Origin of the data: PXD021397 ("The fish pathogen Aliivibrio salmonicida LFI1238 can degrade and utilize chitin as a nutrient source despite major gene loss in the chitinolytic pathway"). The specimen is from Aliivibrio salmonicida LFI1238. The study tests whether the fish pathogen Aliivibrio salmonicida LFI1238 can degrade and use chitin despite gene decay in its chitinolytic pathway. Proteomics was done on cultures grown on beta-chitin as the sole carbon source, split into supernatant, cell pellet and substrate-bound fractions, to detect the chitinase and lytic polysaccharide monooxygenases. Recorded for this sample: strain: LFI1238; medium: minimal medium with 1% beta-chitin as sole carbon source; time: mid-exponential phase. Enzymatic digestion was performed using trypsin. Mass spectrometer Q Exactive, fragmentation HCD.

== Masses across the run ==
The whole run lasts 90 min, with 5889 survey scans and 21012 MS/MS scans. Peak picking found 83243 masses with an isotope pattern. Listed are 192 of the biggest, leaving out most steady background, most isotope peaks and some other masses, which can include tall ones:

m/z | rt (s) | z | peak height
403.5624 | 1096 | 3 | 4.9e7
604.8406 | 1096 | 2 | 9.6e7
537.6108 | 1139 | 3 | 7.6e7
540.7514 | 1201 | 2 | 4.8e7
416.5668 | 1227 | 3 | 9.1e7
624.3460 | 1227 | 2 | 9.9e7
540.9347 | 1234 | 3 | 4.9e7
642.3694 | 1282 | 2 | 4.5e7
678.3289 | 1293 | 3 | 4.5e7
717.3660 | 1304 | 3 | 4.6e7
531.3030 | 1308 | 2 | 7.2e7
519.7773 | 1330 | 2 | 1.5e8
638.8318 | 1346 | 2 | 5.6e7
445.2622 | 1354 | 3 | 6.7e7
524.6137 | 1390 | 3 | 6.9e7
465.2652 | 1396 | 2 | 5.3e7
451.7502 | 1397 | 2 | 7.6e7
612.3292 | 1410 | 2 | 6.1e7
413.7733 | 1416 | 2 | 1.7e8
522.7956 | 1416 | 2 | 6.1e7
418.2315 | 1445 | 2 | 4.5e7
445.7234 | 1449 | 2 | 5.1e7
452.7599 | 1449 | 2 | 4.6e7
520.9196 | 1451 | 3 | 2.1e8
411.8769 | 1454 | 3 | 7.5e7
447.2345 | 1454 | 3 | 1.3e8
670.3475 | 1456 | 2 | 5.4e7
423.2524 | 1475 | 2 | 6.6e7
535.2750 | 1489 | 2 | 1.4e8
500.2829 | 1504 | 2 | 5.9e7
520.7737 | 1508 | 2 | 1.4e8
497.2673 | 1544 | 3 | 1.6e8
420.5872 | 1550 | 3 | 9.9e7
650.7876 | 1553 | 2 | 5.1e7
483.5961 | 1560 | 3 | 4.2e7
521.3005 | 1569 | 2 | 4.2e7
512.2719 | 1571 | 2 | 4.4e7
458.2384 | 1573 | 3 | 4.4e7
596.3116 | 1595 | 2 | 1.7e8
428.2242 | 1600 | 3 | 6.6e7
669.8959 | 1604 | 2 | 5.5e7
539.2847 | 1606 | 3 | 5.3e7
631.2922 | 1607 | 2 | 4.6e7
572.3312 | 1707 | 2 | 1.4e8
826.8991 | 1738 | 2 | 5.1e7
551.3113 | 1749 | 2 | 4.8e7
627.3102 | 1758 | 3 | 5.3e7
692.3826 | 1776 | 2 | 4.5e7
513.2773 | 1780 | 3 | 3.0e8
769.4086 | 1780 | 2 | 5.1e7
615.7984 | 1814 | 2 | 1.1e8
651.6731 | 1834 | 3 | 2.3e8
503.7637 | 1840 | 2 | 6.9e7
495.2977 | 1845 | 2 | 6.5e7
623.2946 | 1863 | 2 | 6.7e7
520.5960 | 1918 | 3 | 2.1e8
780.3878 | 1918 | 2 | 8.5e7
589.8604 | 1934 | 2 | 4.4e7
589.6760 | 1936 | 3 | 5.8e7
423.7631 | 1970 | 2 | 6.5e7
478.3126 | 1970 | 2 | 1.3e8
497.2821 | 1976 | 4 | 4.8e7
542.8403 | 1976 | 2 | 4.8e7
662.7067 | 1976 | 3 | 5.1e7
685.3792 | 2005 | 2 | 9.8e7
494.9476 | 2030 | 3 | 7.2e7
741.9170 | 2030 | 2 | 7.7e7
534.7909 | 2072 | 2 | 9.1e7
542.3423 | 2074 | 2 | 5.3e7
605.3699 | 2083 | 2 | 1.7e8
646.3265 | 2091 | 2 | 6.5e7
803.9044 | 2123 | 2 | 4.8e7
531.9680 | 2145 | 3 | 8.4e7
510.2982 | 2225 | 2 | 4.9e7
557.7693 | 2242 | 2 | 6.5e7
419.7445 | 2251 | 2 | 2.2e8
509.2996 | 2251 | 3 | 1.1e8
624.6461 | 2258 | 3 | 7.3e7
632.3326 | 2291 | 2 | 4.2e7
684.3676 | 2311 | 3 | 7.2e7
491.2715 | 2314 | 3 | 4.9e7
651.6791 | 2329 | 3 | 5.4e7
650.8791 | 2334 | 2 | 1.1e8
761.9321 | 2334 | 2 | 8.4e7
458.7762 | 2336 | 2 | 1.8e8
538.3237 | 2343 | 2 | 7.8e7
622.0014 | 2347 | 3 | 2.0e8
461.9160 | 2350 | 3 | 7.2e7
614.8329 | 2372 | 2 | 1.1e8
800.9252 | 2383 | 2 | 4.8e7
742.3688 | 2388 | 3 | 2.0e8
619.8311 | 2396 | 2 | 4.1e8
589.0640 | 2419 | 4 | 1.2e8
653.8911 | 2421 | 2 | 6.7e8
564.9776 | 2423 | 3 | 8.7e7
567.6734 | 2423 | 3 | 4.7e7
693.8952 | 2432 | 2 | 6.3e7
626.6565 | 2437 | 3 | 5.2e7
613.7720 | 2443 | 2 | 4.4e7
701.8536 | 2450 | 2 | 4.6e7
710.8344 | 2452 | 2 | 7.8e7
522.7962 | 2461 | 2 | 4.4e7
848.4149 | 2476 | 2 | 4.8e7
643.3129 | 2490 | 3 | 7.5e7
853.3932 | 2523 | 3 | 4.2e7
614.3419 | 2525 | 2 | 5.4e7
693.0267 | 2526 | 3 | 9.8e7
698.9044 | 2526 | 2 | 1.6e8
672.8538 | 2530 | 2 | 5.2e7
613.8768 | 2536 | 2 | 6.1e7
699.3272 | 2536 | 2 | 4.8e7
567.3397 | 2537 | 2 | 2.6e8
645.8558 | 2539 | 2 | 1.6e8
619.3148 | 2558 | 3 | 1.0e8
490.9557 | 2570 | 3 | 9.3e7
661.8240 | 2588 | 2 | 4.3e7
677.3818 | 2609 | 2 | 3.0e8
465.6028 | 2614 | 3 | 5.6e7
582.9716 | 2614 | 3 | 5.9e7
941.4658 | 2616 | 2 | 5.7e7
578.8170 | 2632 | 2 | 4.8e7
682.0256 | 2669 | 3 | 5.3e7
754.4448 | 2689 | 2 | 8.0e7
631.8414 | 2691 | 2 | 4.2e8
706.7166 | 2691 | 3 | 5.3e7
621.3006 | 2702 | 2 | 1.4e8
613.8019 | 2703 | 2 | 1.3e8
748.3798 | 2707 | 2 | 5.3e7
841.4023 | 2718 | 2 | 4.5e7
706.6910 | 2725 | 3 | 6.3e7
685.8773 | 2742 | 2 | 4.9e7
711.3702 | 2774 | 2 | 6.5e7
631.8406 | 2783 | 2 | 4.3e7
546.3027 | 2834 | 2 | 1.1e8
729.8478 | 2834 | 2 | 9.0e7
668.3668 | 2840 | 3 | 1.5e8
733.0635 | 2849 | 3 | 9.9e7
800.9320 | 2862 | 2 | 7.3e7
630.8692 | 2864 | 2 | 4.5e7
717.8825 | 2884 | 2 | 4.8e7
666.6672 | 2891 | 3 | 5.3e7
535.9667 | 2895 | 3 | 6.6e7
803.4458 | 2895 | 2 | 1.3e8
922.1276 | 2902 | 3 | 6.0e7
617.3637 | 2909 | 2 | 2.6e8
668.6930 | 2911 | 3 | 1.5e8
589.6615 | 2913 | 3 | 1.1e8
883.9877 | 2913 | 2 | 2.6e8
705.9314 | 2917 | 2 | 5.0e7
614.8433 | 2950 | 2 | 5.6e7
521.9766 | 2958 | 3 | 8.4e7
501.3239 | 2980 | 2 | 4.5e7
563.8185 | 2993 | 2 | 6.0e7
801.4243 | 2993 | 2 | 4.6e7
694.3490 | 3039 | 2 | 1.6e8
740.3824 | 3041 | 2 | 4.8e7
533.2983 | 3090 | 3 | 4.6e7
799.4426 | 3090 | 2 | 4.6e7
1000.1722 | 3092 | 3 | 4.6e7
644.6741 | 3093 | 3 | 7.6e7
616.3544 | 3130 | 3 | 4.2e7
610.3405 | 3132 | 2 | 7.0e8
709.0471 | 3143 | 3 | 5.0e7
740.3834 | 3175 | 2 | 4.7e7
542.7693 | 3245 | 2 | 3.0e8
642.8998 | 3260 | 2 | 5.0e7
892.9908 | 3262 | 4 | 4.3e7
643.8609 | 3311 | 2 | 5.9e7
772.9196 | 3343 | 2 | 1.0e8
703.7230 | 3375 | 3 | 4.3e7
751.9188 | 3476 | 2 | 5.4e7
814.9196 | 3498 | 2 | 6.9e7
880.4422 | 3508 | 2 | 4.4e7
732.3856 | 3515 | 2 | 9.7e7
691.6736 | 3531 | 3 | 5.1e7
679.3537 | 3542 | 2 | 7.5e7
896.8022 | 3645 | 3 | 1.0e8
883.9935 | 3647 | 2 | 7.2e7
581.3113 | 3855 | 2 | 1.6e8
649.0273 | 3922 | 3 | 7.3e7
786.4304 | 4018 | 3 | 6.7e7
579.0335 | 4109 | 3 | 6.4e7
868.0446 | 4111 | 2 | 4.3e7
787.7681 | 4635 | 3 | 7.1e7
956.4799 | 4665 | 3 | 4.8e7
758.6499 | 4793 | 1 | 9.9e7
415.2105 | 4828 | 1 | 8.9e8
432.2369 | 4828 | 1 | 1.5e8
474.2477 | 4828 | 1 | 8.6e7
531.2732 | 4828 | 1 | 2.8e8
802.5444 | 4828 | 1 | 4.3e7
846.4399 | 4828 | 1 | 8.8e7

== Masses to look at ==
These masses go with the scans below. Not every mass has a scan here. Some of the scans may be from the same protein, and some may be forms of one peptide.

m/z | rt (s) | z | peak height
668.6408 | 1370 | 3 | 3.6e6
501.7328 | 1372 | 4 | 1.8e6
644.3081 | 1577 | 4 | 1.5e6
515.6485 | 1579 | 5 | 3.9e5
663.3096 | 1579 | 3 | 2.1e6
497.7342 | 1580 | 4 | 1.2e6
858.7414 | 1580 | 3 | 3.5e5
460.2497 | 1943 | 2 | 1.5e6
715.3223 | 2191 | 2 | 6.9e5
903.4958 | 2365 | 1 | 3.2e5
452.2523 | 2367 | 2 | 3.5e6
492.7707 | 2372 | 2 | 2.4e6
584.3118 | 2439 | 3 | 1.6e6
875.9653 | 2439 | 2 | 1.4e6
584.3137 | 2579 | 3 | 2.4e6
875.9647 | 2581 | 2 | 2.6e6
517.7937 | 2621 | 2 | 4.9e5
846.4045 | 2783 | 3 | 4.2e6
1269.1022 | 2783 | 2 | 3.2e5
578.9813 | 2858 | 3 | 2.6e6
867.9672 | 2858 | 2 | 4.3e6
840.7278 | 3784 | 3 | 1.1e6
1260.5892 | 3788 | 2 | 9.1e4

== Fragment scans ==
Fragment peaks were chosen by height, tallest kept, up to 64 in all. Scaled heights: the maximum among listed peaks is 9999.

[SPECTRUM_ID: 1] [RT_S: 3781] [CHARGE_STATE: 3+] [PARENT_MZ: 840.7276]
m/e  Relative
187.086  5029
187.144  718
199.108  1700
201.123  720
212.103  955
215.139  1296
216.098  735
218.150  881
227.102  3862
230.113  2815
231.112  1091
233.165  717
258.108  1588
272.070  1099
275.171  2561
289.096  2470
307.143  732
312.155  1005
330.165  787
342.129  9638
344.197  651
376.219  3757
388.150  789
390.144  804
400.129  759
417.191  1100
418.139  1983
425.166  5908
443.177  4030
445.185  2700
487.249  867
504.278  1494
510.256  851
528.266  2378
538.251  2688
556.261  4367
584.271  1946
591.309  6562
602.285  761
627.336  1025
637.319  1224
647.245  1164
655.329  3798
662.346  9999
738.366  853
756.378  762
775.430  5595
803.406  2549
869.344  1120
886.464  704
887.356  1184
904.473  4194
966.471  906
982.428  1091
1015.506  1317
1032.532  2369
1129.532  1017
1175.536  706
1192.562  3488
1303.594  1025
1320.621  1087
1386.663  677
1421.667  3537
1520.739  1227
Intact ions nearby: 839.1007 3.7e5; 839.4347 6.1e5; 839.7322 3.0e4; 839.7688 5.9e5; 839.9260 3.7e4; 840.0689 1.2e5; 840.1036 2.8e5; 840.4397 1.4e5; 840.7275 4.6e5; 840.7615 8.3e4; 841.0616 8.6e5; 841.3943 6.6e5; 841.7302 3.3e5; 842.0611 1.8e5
Peptide: (pyro)-QFWPEDTLVTQC(cam)QEIASQTGAK
Chance of being right: 0.99
Other possibilities: none
Explained peaks:
ion	m/z
int. TL-CO	187.144
int. PE-CO	199.108
y2-NH3	201.123
int. TQ-H2O	212.103
int. TL	215.139
int. SQ	216.098
y2	218.150
int. PE	227.102
int. TQ	230.113
a2	231.112
int. QE	258.108
y3	275.171
int. QC(cam)	289.096
int. DTL-H2O	312.155
int. DTL	330.165
int. PED	342.129
y4	376.219
int. TQC(cam)	390.144
int. C(cam)QE-H2O	400.129
a3	417.191
int. C(cam)QE	418.139
int. PEDT	443.177
b3	445.185
y5-NH3	487.249
y5	504.278
int. PEDTL	556.261
y6	591.309
int. PEDTLV	655.329
y7	662.346
y8	775.430
b7-H2O	869.344
y9-H2O	886.464
b7	887.356
y9	904.473
b8-H2O	982.428
y10-NH3	1015.506
y10	1032.532
y11-NH3	1175.536
y11	1192.562
y12-NH3	1303.594
y12	1320.621
y13	1421.667
y14	1520.739

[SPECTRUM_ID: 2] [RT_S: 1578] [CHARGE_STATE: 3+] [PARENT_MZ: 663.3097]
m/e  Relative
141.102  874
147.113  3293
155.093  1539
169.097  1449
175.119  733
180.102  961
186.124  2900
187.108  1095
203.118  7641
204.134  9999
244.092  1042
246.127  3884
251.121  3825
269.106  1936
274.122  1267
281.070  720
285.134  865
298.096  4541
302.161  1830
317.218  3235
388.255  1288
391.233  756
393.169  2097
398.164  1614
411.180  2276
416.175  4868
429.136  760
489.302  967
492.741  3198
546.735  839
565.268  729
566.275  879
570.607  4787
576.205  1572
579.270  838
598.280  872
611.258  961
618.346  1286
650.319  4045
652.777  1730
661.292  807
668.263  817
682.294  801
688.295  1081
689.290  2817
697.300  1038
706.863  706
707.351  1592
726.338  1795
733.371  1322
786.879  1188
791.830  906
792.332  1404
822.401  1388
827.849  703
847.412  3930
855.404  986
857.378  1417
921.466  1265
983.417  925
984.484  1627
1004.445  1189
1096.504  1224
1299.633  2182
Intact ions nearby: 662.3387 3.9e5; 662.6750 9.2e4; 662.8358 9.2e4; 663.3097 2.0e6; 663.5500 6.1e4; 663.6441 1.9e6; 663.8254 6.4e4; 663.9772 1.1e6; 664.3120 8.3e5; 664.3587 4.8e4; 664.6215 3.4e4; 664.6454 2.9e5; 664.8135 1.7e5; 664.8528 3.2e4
Peptide: FMHC(cam)LPAFHNDETALGK
Chance of being right: 0.99
Other possibilities: none
Explained peaks:
ion	m/z
int. PA-CO	141.102
y1	147.113
int. PA	169.097
y2-H2O	186.124
y2-NH3	187.108
y2	204.134
int. C(cam)L-CO	246.127
a2	251.121
int. MH	269.106
int. C(cam)L	274.122
int. FH	285.134
int. HC(cam)	298.096
y3	317.218
y4	388.255
b3-H2O	398.164
int. HC(cam)L	411.180
b3	416.175
int. MHC(cam)	429.136
y5	489.302
y9++	492.741
y10++	566.275
y15+++	570.607
b4	576.205
y6	618.346
y12++	650.319
a5	661.292
int. PAFHND	682.294
b5	689.290
y13++	706.863
y7	733.371
y14++	786.879
b13-H2O++	791.830
b13-H2O++ M+1	792.332
b14-NH3++	827.849
y8	847.412
y15++	855.404
b7	857.378
b8	1004.445
y12	1299.633

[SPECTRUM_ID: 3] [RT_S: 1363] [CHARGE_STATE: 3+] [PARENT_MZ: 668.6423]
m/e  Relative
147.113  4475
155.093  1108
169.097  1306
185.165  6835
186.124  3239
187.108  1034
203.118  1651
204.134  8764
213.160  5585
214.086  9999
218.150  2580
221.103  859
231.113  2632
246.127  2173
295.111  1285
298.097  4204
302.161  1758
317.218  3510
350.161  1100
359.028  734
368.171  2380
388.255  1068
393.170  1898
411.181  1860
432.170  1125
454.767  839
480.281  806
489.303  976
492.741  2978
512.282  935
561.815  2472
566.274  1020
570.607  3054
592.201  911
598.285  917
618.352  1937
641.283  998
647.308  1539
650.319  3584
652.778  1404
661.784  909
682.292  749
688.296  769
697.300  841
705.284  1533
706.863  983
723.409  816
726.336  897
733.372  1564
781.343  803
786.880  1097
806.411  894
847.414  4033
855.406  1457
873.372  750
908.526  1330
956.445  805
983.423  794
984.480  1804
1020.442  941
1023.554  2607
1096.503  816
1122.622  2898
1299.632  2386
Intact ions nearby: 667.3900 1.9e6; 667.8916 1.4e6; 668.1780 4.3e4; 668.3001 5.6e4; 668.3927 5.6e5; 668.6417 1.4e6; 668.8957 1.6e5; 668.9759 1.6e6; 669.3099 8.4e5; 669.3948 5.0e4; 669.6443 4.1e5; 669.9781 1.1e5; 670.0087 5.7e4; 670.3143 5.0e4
Against scan 2, the neutral mass is about 16.00 Da heavier. The peaks in common include that scan's y9++, y10++, y12, y12++, y13++, y14++, y15++ and y15+++. Moved by the same mass: that scan's b3 to 432.170, b4 to 592.201, b5 to 705.284, b7 to 873.372, b8 to 1020.442.
Peptide: FM(ox)HC(cam)LPAFHNDETALGK
Chance of being right: 0.99
Other possibilities: none
Explained peaks:
ion	m/z
y1	147.113
y2-H2O	186.124
y2-NH3	187.108
y2	204.134
b2-CH4SO	231.113
b2	295.111
y3	317.218
b3-CH4SO	368.171
y4	388.255
int. HC(cam)L	411.181
b3	432.170
y5	489.303
y9++	492.741
y10++	566.274
y15+++	570.607
b4	592.201
y6	618.352
b5-CH4SO	641.283
parent-CH4SO+++	647.308
y12++	650.319
int. PAFHND	682.292
b5	705.284
y13++	706.863
y7	733.372
y14++	786.880
y8	847.414
y15++	855.406
b7	873.372
b8-CH4SO	956.445
y9	984.480
b8	1020.442
y12	1299.632

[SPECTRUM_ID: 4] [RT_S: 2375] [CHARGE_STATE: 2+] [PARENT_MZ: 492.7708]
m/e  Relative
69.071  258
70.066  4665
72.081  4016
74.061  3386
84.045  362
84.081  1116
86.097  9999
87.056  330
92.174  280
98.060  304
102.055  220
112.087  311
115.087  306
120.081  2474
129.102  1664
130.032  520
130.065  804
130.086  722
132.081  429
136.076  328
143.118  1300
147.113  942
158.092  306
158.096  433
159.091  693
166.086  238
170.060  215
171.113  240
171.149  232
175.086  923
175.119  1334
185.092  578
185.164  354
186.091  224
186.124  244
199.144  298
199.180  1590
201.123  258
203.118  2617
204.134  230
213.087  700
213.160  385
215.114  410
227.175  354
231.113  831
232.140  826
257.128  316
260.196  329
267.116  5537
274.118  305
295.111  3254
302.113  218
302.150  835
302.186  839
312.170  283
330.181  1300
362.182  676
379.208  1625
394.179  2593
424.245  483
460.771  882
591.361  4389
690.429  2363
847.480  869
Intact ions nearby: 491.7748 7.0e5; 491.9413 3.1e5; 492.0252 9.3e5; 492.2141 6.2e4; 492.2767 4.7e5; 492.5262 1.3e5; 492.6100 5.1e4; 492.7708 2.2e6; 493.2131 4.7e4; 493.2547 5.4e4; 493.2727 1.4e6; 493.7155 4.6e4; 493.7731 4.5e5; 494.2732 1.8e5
Peptide: not identified

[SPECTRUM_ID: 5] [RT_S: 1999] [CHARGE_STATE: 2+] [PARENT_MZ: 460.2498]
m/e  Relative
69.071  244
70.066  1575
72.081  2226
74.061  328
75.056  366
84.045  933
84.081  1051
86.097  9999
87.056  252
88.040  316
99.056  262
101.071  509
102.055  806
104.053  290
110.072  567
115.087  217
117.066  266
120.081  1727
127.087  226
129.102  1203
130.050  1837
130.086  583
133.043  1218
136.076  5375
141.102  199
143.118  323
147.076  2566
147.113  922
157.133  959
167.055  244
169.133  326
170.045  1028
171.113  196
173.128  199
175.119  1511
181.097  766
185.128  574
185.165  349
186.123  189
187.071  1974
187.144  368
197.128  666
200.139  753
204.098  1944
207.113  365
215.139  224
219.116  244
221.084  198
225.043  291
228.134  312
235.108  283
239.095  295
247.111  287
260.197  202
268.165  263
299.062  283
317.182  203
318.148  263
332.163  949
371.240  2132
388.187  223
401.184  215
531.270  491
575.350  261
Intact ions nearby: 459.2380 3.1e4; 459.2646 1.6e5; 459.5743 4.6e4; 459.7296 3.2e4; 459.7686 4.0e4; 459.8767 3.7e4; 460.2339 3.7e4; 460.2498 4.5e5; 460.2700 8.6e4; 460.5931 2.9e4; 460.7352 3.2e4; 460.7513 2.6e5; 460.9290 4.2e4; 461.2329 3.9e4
Peptide: AIM(ox)VATLGQ
Chance of being right: 0.99
Other possibilities: none
Explained peaks:
ion	m/z
imm. V	72.081
imm. T	74.061
imm. Q-NH3	84.045
imm. L/I	86.097
imm. Q	101.071
imm. M	104.053
y1-NH3	130.050
int. VA-CO	143.118
y1	147.076
a2	157.133
int. VA	171.113
b2	185.128
y2-NH3	187.071
int. TL-CO	187.144
int. TL-H2O	197.128
y2	204.098
int. TL	215.139
int. M(ox)V-CO	219.116
int. M(ox)V	247.111
b3-CH4SO	268.165
y3	317.182
int. M(ox)VA	318.148
b3	332.163

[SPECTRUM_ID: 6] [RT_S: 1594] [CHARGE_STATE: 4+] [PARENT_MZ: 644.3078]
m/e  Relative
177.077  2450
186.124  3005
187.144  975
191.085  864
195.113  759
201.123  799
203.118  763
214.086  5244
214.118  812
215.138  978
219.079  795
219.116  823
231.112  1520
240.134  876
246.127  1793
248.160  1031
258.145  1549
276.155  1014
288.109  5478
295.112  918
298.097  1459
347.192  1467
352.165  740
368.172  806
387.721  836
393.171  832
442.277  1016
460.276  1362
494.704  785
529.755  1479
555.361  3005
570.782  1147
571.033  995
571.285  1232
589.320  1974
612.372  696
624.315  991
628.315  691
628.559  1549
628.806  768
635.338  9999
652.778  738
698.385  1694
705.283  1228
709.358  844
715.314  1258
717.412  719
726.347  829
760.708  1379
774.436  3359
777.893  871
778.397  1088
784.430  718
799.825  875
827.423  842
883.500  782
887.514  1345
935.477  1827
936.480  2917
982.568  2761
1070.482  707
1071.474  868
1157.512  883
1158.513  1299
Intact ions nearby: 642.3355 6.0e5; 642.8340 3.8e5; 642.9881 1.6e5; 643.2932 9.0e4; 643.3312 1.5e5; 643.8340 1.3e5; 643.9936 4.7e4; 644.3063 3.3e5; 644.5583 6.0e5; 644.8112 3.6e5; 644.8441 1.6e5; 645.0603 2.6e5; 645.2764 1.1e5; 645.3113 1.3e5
Relative to scan 3, this peptide measures about 570.30 Da heavier. Recurring here: scan 3's b2 and b5. Shifted by that mass, divided by the ion's charge: scan 3's y1 to 717.412 (y6 here), y2 to 774.436 (y7 here), y3 to 887.514 (y8 here), y9++ to 777.893 (y14++ here), y12++ to 935.477 (y17++ here).
Peptide: FM(ox)HC(cam)LPAFHNDETALGKEIAEK
Chance of being right: 0.99
Other possibilities: none
Explained peaks:
ion	m/z
b2-CH4SO	231.112
y2-H2O	258.145
y2	276.155
b2	295.112
y3	347.192
b3-CH4SO	368.172
y7++	387.721
y4	460.276
y20++++	570.782
y20++++ M+1	571.033
y20++++ M+2	571.285
y5	589.320
b5	705.283
y13++	709.358
y6	717.412
y20+++	760.708
y7	774.436
y14++	777.893
y14++ M+1	778.397
b13-H2O++	799.825
y8	887.514
y17++	935.477
b9	1157.512

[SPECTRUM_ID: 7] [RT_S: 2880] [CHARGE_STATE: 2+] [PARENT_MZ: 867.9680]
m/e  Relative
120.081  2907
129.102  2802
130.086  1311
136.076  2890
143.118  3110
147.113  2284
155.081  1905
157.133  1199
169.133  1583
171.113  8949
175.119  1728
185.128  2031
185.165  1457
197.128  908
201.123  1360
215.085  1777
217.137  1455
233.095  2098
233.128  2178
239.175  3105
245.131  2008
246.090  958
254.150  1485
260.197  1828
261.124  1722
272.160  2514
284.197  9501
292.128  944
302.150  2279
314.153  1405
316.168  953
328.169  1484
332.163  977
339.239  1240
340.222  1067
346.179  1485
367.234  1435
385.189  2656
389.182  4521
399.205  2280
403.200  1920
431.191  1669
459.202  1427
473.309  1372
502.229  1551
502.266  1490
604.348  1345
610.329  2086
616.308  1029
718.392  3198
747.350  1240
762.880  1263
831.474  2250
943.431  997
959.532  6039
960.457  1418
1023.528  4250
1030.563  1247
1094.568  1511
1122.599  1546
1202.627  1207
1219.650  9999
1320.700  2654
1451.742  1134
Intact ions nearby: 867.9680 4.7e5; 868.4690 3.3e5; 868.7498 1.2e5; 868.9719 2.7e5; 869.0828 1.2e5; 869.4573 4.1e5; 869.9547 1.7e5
Peptide: VALMTPYQINMNVIK
Chance of being right: 0.99
Other possibilities: none
Explained peaks:
ion	m/z
y1-H2O	129.102
y1-NH3	130.086
imm. Y	136.076
a2	143.118
y1	147.113
int. AL-CO	157.133
b2	171.113
int. AL	185.128
int. MT-H2O	215.085
int. LM-CO	217.137
int. MT	233.095
int. PY-CO	233.128
int. LM	245.131
int. NM	246.090
y2	260.197
int. PY	261.124
b3	284.197
int. YQ	292.128
int. ALM	316.168
int. LMT-H2O	328.169
int. LMT	346.179
int. PYQ	389.182
int. NMNV	459.202
y4	473.309
int. PYQI	502.266
y5	604.348
y10++	610.329
int. PYQIN	616.308
y6	718.392
int. PYQINM	747.350
y7	831.474
y8	959.532
y9	1122.599
y10-NH3	1202.627
y10	1219.650
y11	1320.700
y12	1451.742

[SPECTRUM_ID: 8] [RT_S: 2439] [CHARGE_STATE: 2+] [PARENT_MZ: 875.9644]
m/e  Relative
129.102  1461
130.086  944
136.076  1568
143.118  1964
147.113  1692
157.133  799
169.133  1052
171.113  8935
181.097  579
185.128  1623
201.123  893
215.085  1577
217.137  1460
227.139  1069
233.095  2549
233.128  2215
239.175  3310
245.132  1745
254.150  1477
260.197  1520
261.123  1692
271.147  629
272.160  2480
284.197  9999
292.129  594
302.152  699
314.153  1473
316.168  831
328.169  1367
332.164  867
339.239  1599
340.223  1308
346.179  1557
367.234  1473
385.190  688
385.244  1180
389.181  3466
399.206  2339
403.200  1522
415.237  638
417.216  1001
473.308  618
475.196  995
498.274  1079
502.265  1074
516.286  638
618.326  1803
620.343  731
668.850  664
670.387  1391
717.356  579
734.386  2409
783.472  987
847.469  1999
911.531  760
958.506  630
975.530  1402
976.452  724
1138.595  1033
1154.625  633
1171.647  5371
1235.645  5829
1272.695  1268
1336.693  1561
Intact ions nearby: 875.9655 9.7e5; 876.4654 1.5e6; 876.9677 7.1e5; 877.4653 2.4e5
Against scan 7, the neutral mass is about 15.99 Da heavier. Recurring here: that scan's b2, b3, y1, y2 and y4. Moved by the same mass: that scan's y5 to 620.343, y6 to 734.386, y7 to 847.469, y8 to 975.530, y9 to 1138.595.
Peptide: VALMTPYQINM(ox)NVIK
Chance of being right: 0.99
Other possibilities: none
Explained peaks:
ion	m/z
y1-H2O	129.102
y1-NH3	130.086
imm. Y	136.076
a2	143.118
y1	147.113
int. AL-CO	157.133
b2	171.113
int. AL	185.128
int. MT-H2O	215.085
int. LM-CO	217.137
int. MT	233.095
int. PY-CO	233.128
int. LM	245.132
y2	260.197
int. PY	261.123
b3	284.197
int. YQ	292.129
int. ALM	316.168
int. LMT-H2O	328.169
int. LMT	346.179
int. PYQ	389.181
b4	415.237
int. ALMT	417.216
y4	473.308
int. NM(ox)NV	475.196
b5-H2O	498.274
int. PYQI	502.265
b5	516.286
y10++	618.326
y5	620.343
y11++	668.850
y6-CH4SO	670.387
y6-NH3	717.356
y6	734.386
y7-CH4SO	783.472
y7	847.469
y8-CH4SO	911.531
y8-NH3	958.506
y8	975.530
y9	1138.595
y10-CH4SO	1171.647
y10	1235.645
y11-CH4SO	1272.695
y11	1336.693

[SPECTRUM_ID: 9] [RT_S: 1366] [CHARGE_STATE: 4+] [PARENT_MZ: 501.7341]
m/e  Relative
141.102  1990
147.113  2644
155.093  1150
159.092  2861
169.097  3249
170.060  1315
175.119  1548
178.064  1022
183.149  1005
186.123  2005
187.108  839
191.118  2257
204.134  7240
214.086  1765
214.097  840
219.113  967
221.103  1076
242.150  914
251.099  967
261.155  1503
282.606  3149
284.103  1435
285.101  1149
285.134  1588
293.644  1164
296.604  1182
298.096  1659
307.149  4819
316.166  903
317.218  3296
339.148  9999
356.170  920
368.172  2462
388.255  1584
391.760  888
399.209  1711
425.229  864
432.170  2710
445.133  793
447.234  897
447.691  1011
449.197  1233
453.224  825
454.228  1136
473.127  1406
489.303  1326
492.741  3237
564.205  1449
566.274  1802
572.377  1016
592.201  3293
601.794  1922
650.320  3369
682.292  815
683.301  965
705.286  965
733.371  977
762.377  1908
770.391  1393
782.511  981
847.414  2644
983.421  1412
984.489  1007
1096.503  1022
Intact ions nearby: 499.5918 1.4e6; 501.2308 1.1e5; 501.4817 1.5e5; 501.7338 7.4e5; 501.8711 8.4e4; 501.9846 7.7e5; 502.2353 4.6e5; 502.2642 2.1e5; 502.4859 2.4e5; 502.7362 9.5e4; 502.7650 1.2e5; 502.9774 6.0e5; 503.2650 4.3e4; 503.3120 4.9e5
Same neutral mass as scan 3, in a different charge state and at about the same time. Shared peaks include that scan's y3, y4, y5, y7, y8, y9++, y10++ and y12++.
Peptide: FM(ox)HC(cam)LPAFHNDETALGK
Chance of being right: 0.99
Other possibilities: none
Explained peaks:
ion	m/z
y1	147.113
y2-H2O	186.123
y2-NH3	187.108
y2	204.134
int. ALG	242.150
b4++	296.604
int. PAF	316.166
y3	317.218
int. AFH	356.170
b3-CH4SO	368.172
y4	388.255
b3	432.170
int. M(ox)HC(cam)	445.133
int. PAFH	453.224
y5	489.303
y9++	492.741
a4	564.205
y10++	566.274
b4	592.201
y11++	601.794
y12++	650.320
int. PAFHND	682.292
b5	705.286
y7	733.371
y8	847.414

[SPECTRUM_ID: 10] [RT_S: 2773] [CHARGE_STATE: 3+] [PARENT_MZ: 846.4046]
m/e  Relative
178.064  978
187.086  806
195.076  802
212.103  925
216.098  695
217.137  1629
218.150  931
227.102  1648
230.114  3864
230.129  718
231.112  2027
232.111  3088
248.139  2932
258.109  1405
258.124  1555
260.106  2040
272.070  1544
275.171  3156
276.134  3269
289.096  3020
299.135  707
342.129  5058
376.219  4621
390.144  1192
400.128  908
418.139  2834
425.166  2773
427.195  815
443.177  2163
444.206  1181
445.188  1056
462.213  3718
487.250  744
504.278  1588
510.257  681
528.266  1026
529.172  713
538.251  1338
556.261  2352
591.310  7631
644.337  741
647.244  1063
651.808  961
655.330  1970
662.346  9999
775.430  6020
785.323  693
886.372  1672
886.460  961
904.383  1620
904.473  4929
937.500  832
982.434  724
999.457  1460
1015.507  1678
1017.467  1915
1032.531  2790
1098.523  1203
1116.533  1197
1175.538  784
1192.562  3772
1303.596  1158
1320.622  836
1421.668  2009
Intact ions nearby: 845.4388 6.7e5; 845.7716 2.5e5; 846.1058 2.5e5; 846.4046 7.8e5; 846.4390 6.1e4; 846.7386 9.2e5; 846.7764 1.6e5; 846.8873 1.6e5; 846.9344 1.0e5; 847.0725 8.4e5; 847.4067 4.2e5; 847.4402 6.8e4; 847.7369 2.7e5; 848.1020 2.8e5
Relative to scan 1, the neutral mass is about 17.03 Da heavier. The peaks in common include scan 1's y6, y7, y8, y9, y10, y11, y12 and y13. Moved by the same mass: that scan's b3 to 462.213, b7 to 904.383.
Peptide: QFWPEDTLVTQC(cam)QEIASQTGAK
Chance of being right: 0.99
Other possibilities: none
Explained peaks:
ion	m/z
int. TQ-H2O	212.103
int. SQ	216.098
y2	218.150
int. PE	227.102
int. TQ	230.114
a2	248.139
int. QE	258.109
b2-H2O	258.124
y3	275.171
b2	276.134
int. QC(cam)	289.096
int. PED	342.129
y4	376.219
int. TQC(cam)	390.144
int. C(cam)QE-H2O	400.128
int. C(cam)QE	418.139
int. PEDT	443.177
b3-H2O	444.206
b3-NH3	445.188
b3	462.213
y5-NH3	487.250
y5	504.278
int. PEDTL	556.261
y6	591.310
y7-H2O	644.337
y12-H2O++	651.808
int. PEDTLV	655.330
y7	662.346
y8	775.430
b6-H2O	785.323
b7-H2O	886.372
y9-H2O	886.460
b7	904.383
y9	904.473
b8-H2O	999.457
y10-NH3	1015.507
b8	1017.467
y10	1032.531
b9-H2O	1098.523
b9	1116.533
y11-NH3	1175.538
y11	1192.562
y12-NH3	1303.596
y12	1320.622
y13	1421.668

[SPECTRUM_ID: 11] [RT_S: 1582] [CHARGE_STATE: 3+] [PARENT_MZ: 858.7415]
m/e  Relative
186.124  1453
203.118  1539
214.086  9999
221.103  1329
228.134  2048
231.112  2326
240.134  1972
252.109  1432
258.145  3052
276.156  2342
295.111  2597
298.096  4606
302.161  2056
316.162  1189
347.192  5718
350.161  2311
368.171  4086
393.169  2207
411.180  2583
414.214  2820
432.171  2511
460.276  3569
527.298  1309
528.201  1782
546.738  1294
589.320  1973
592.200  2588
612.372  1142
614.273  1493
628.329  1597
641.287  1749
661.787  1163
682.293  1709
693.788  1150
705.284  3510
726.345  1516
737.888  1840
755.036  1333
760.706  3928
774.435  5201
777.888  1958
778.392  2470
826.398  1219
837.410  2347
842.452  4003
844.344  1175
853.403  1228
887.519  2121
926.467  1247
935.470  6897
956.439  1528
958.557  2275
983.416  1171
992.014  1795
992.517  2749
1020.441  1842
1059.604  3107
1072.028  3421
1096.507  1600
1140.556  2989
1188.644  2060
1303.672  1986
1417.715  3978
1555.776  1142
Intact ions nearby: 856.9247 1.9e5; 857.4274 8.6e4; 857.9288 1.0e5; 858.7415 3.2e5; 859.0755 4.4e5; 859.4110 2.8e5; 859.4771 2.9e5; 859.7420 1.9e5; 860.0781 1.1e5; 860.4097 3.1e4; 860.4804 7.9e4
The same neutral mass as scan 6, in a different charge state and at about the same time. Recurring here: scan 6's y3, y4, y5, y7, y8, y14++, y17++ and y20+++.
Peptide: FM(ox)HC(cam)LPAFHNDETALGKEIAEK
Chance of being right: 0.99
Other possibilities: none
Explained peaks:
ion	m/z
int. GK	186.124
b2-CH4SO	231.112
int. HN	252.109
y2-H2O	258.145
y2	276.156
b2	295.111
int. HC(cam)	298.096
y3	347.192
b3-CH4SO	368.171
int. HC(cam)L	411.180
b3	432.171
y4	460.276
b4-CH4SO	528.201
y5	589.320
b4	592.200
b5-CH4SO	641.287
int. PAFHND	682.293
b11++	693.788
b5	705.284
y20+++	760.706
y7	774.435
y14++	777.888
y14++ M+1	778.392
parent-CH4SO+++	837.410
b14++	844.344
y8	887.519
y17-H2O++	926.467
y17++	935.470
b8-CH4SO	956.439
y9	958.557
y18++	992.014
y18++ M+1	992.517
b8	1020.441
y10	1059.604
y19++	1072.028
y20++	1140.556
y11	1188.644
y12	1303.672
y13	1417.715

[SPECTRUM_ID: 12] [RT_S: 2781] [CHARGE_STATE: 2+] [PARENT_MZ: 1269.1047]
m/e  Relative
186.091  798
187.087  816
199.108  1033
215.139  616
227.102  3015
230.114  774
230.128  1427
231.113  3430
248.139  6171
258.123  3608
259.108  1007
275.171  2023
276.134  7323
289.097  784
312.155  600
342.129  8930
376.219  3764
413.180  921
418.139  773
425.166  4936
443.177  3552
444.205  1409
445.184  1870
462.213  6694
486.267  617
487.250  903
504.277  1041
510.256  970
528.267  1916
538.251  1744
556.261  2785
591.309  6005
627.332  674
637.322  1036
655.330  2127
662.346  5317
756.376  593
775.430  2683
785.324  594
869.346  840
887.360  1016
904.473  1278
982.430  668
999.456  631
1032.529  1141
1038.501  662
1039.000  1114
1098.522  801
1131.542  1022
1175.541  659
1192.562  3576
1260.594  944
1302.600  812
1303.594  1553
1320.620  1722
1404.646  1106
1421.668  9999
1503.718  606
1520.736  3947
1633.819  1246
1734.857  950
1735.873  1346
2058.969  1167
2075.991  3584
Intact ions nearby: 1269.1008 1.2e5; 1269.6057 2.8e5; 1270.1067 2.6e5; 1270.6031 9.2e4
Same neutral mass as scan 10, at another charge and at about the same time. The peaks in common include scan 10's y6, y7, y8, y9, y10, y11, y12 and y13.
Peptide: QFWPEDTLVTQC(cam)QEIASQTGAK
Chance of being right: 0.99
Other possibilities: none
Explained peaks:
ion	m/z
int. PE-CO	199.108
int. TL	215.139
int. PE	227.102
int. TQ	230.114
a2	248.139
b2-H2O	258.123
b2-NH3	259.108
y3	275.171
b2	276.134
int. QC(cam)	289.097
int. PED	342.129
y4	376.219
int. WPE	413.180
int. C(cam)QE	418.139
int. PEDT	443.177
b3-H2O	444.205
b3-NH3	445.184
b3	462.213
y5-H2O	486.267
y5-NH3	487.250
y5	504.277
int. PEDTL	556.261
y6	591.309
int. PEDTLV	655.330
y7	662.346
y8	775.430
b6-H2O	785.324
b7-NH3	887.360
y9	904.473
b8-H2O	999.456
y10	1032.529
y19++	1038.501
y19++ M+1	1039.000
b9-H2O	1098.522
y20++	1131.542
y11-NH3	1175.541
y11	1192.562
parent-NH3++	1260.594
y12-H2O	1302.600
y12-NH3	1303.594
y12	1320.620
y13-NH3	1404.646
y13	1421.668
y14-NH3	1503.718
y14	1520.736
y15	1633.819
y16	1734.857
y16 M+1	1735.873
y19-NH3	2058.969
y19	2075.991

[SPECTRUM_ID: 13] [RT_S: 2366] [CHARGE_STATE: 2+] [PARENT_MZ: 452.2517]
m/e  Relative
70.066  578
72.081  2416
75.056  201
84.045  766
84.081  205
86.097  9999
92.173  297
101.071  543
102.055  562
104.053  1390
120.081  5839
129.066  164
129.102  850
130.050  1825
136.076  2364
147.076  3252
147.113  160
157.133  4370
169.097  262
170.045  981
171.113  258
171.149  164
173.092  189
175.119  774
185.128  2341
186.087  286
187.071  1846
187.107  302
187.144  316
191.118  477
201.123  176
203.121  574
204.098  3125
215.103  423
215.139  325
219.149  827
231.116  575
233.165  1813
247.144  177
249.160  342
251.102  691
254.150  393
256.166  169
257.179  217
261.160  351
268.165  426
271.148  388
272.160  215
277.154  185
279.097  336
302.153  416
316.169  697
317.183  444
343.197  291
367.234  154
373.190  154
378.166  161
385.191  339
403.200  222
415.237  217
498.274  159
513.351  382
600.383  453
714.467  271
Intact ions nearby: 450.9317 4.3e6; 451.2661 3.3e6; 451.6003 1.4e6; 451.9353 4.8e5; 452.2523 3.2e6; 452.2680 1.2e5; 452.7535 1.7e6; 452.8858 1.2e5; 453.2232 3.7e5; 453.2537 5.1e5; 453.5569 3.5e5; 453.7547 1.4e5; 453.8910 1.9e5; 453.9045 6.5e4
Relative to scan 5, this peptide measures about 16.00 Da lighter. Shared peaks include that scan's b2, y1, y2 and y3. Shifted by that mass: scan 5's b3 to 316.169.
Peptide: AIMVATLGQ
Chance of being right: 0.99
Other possibilities: none
Explained peaks:
ion	m/z
imm. V	72.081
imm. Q-NH3	84.045
imm. L/I	86.097
imm. Q	101.071
imm. M	104.053
y1-H2O	129.066
y1-NH3	130.050
y1	147.076
a2	157.133
int. VA	171.113
int. AT	173.092
b2	185.128
y2-H2O	186.087
y2-NH3	187.071
int. TL-CO	187.144
int. MV-CO	203.121
y2	204.098
int. TL	215.139
int. MV	231.116
int. VAT-H2O	254.150
int. VAT	272.160
int. MVA	302.153
b3	316.169
y3	317.183
int. ATLG	343.197
int. MVAT	403.200
b4	415.237

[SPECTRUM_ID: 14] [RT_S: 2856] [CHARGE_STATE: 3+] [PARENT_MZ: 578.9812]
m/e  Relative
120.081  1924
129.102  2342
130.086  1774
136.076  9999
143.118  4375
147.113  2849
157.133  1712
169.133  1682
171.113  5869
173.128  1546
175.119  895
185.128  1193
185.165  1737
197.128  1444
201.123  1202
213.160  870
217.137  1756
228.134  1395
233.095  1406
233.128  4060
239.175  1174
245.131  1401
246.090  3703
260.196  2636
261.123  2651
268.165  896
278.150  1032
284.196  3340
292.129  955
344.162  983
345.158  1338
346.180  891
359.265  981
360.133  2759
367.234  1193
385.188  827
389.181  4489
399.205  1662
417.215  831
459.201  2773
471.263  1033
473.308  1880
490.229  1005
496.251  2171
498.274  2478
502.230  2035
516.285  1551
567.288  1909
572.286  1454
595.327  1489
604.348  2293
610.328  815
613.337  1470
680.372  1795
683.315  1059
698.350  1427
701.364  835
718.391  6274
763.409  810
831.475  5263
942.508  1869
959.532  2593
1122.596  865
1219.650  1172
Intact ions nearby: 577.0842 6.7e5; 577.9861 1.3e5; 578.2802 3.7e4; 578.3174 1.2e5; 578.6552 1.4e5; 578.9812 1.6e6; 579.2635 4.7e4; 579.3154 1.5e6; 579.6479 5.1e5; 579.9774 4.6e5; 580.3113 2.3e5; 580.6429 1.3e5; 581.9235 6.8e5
The same neutral mass as scan 7, in a different charge state and at about the same time. Shared peaks include that scan's y4, y5, y6, y7, y8, y9, y10 and y10++.
Peptide: VALMTPYQINMNVIK
Chance of being right: 0.99
Other possibilities: none
Explained peaks:
ion	m/z
y1-H2O	129.102
y1-NH3	130.086
imm. Y	136.076
a2	143.118
y1	147.113
int. AL-CO	157.133
b2	171.113
int. AL	185.128
int. LM-CO	217.137
int. IN	228.134
int. MT	233.095
int. PY-CO	233.128
int. LM	245.131
int. NM	246.090
y2	260.196
int. PY	261.123
b3	284.196
int. YQ	292.129
int. MNV	345.158
int. LMT	346.180
y3	359.265
int. NMN	360.133
int. PYQ	389.181
int. ALMT	417.215
int. NMNV	459.201
y4	473.308
int. TPYQ	490.229
b5-H2O	498.274
b5	516.285
b6-H2O	595.327
y5	604.348
y10++	610.328
b6	613.337
y6-NH3	701.364
y6	718.391
y7	831.475
y8-NH3	942.508
y8	959.532
y9	1122.596
y10	1219.650
Likely co-fragmented peptide: LVPGFEAPVM(ox)LAYSAR (3+, m/z 579.64): y1 175.119, b2 213.160, b4 367.234, y4 496.251, y5 567.288, y6 680.372

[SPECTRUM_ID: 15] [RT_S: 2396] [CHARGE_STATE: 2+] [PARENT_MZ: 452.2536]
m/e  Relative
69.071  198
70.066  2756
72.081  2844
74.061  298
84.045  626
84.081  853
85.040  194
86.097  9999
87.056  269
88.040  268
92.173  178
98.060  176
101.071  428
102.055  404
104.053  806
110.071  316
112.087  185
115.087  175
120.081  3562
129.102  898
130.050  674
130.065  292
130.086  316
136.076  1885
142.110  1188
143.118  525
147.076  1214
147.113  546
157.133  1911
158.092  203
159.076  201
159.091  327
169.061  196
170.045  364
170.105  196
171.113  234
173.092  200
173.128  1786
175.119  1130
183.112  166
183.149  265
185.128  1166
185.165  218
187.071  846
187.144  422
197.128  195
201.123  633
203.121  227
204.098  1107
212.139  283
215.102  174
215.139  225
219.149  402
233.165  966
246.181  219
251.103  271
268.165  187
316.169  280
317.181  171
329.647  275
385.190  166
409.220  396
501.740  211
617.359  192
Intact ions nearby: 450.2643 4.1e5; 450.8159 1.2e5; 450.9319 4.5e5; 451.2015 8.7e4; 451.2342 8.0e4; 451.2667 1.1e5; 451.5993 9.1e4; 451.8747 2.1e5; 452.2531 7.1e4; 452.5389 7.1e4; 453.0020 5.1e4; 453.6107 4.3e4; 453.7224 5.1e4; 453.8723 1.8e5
Same precursor as scan 13. The peaks in common include scan 13's b2, b3, y1, y2 and y3.
Peptide: AIMVATLGQ
Chance of being right: 0.95
Other possibilities: none
Explained peaks:
ion	m/z
imm. V	72.081
imm. T	74.061
imm. Q-NH3	84.045
imm. L/I	86.097
imm. Q	101.071
imm. M	104.053
y1-NH3	130.050
int. VA-CO	143.118
y1	147.076
a2	157.133
int. VA	171.113
int. AT	173.092
b2	185.128
y2-NH3	187.071
int. TL-CO	187.144
int. TL-H2O	197.128
y2	204.098
int. TL	215.139
b3	316.169
y3	317.181

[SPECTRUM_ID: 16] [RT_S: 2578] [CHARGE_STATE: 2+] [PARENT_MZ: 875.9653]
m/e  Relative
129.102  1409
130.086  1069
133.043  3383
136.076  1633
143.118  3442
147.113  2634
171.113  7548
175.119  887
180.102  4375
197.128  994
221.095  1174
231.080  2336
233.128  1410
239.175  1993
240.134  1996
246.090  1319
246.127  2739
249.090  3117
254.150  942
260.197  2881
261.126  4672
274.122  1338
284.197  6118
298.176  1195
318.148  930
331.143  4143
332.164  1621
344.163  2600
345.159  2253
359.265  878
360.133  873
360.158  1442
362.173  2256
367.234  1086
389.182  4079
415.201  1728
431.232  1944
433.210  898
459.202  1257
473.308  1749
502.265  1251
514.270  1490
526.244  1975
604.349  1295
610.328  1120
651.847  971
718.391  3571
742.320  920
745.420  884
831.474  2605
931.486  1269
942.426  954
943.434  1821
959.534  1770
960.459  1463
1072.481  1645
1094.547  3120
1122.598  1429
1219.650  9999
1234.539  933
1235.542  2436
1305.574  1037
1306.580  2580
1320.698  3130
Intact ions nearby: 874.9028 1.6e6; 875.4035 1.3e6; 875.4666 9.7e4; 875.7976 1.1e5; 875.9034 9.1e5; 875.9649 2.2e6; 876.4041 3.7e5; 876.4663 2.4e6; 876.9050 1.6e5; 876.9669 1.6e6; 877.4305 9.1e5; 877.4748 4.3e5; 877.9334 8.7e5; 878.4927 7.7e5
Same precursor as scan 8, but 2 min later. A modification may sit on another residue here, which would move the fragments between the two sites. Recurring here: scan 8's b2, b3, y1, y2 and y4.
Peptide: VALM(ox)TPYQINMNVIK
Chance of being right: 0.99
Other possibilities: none
Explained peaks:
ion	m/z
y1-H2O	129.102
y1-NH3	130.086
imm. Y	136.076
a2	143.118
y1	147.113
b2	171.113
int. M(ox)T-CO	221.095
int. M(ox)T-H2O	231.080
int. NM	246.090
int. M(ox)T	249.090
y2	260.197
int. LM(ox)	261.126
b3	284.197
int. ALM(ox)	332.164
int. LM(ox)T-H2O	344.163
int. MNV	345.159
y3	359.265
int. NMN	360.133
int. LM(ox)T	362.173
b4-CH4SO	367.234
int. PYQ	389.182
b4	431.232
int. ALM(ox)T	433.210
int. NMNV	459.202
y4	473.308
int. PYQI	502.265
b5-H2O	514.270
y5	604.349
y10++	610.328
y11-H2O++	651.847
y6	718.391
y7	831.474
y8	959.534
y9	1122.598
y10	1219.650
y11	1320.698
Likely co-fragmented peptide: AVC(cam)IAYETVTDYMGR (2+, m/z 874.90): y1 175.119, b3 331.143, y4 526.244, y6 742.320, y10 1234.539, y11 1305.574

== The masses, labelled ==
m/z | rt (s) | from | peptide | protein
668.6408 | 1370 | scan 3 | FM(ox)HC(cam)LPAFHNDETALGK | argI
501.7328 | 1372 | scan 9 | FM(ox)HC(cam)LPAFHNDETALGK | argI
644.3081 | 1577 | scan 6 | FM(ox)HC(cam)LPAFHNDETALGKEIAEK | argI
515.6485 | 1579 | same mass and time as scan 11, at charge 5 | FM(ox)HC(cam)LPAFHNDETALGKEIAEK | argI
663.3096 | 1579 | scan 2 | FMHC(cam)LPAFHNDETALGK | argI
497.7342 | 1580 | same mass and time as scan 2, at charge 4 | FMHC(cam)LPAFHNDETALGK | argI
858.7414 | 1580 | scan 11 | FM(ox)HC(cam)LPAFHNDETALGKEIAEK | argI
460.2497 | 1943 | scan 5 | AIM(ox)VATLGQ | argI
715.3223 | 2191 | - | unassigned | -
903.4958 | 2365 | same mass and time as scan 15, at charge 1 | AIMVATLGQ | argI
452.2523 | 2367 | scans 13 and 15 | AIMVATLGQ | argI
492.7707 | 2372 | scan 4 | unassigned | -
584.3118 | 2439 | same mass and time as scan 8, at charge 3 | VALMTPYQINM(ox)NVIK | argI
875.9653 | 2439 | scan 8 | VALMTPYQINM(ox)NVIK | argI
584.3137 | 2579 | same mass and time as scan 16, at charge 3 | VALM(ox)TPYQINMNVIK | argI
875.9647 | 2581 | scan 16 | VALM(ox)TPYQINMNVIK | argI
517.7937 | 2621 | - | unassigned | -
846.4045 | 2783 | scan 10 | QFWPEDTLVTQC(cam)QEIASQTGAK | argI
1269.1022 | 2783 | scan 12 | QFWPEDTLVTQC(cam)QEIASQTGAK | argI
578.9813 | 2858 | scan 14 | VALMTPYQINMNVIK | argI
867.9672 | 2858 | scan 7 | VALMTPYQINMNVIK | argI
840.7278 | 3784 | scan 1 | (pyro)-QFWPEDTLVTQC(cam)QEIASQTGAK | argI
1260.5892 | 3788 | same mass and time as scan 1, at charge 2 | (pyro)-QFWPEDTLVTQC(cam)QEIASQTGAK | argI

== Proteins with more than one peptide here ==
- Scans 1, 2, 3, 5, 6, 7, 8, 9, 10, 11, 12, 13, 14, 15 and 16: 5 peptides of Ornithine carbamoyltransferase (argI, B6EMS6). These scans cover residues 192-213, 249-263, 272-293 and 326-334 of its 334 residues.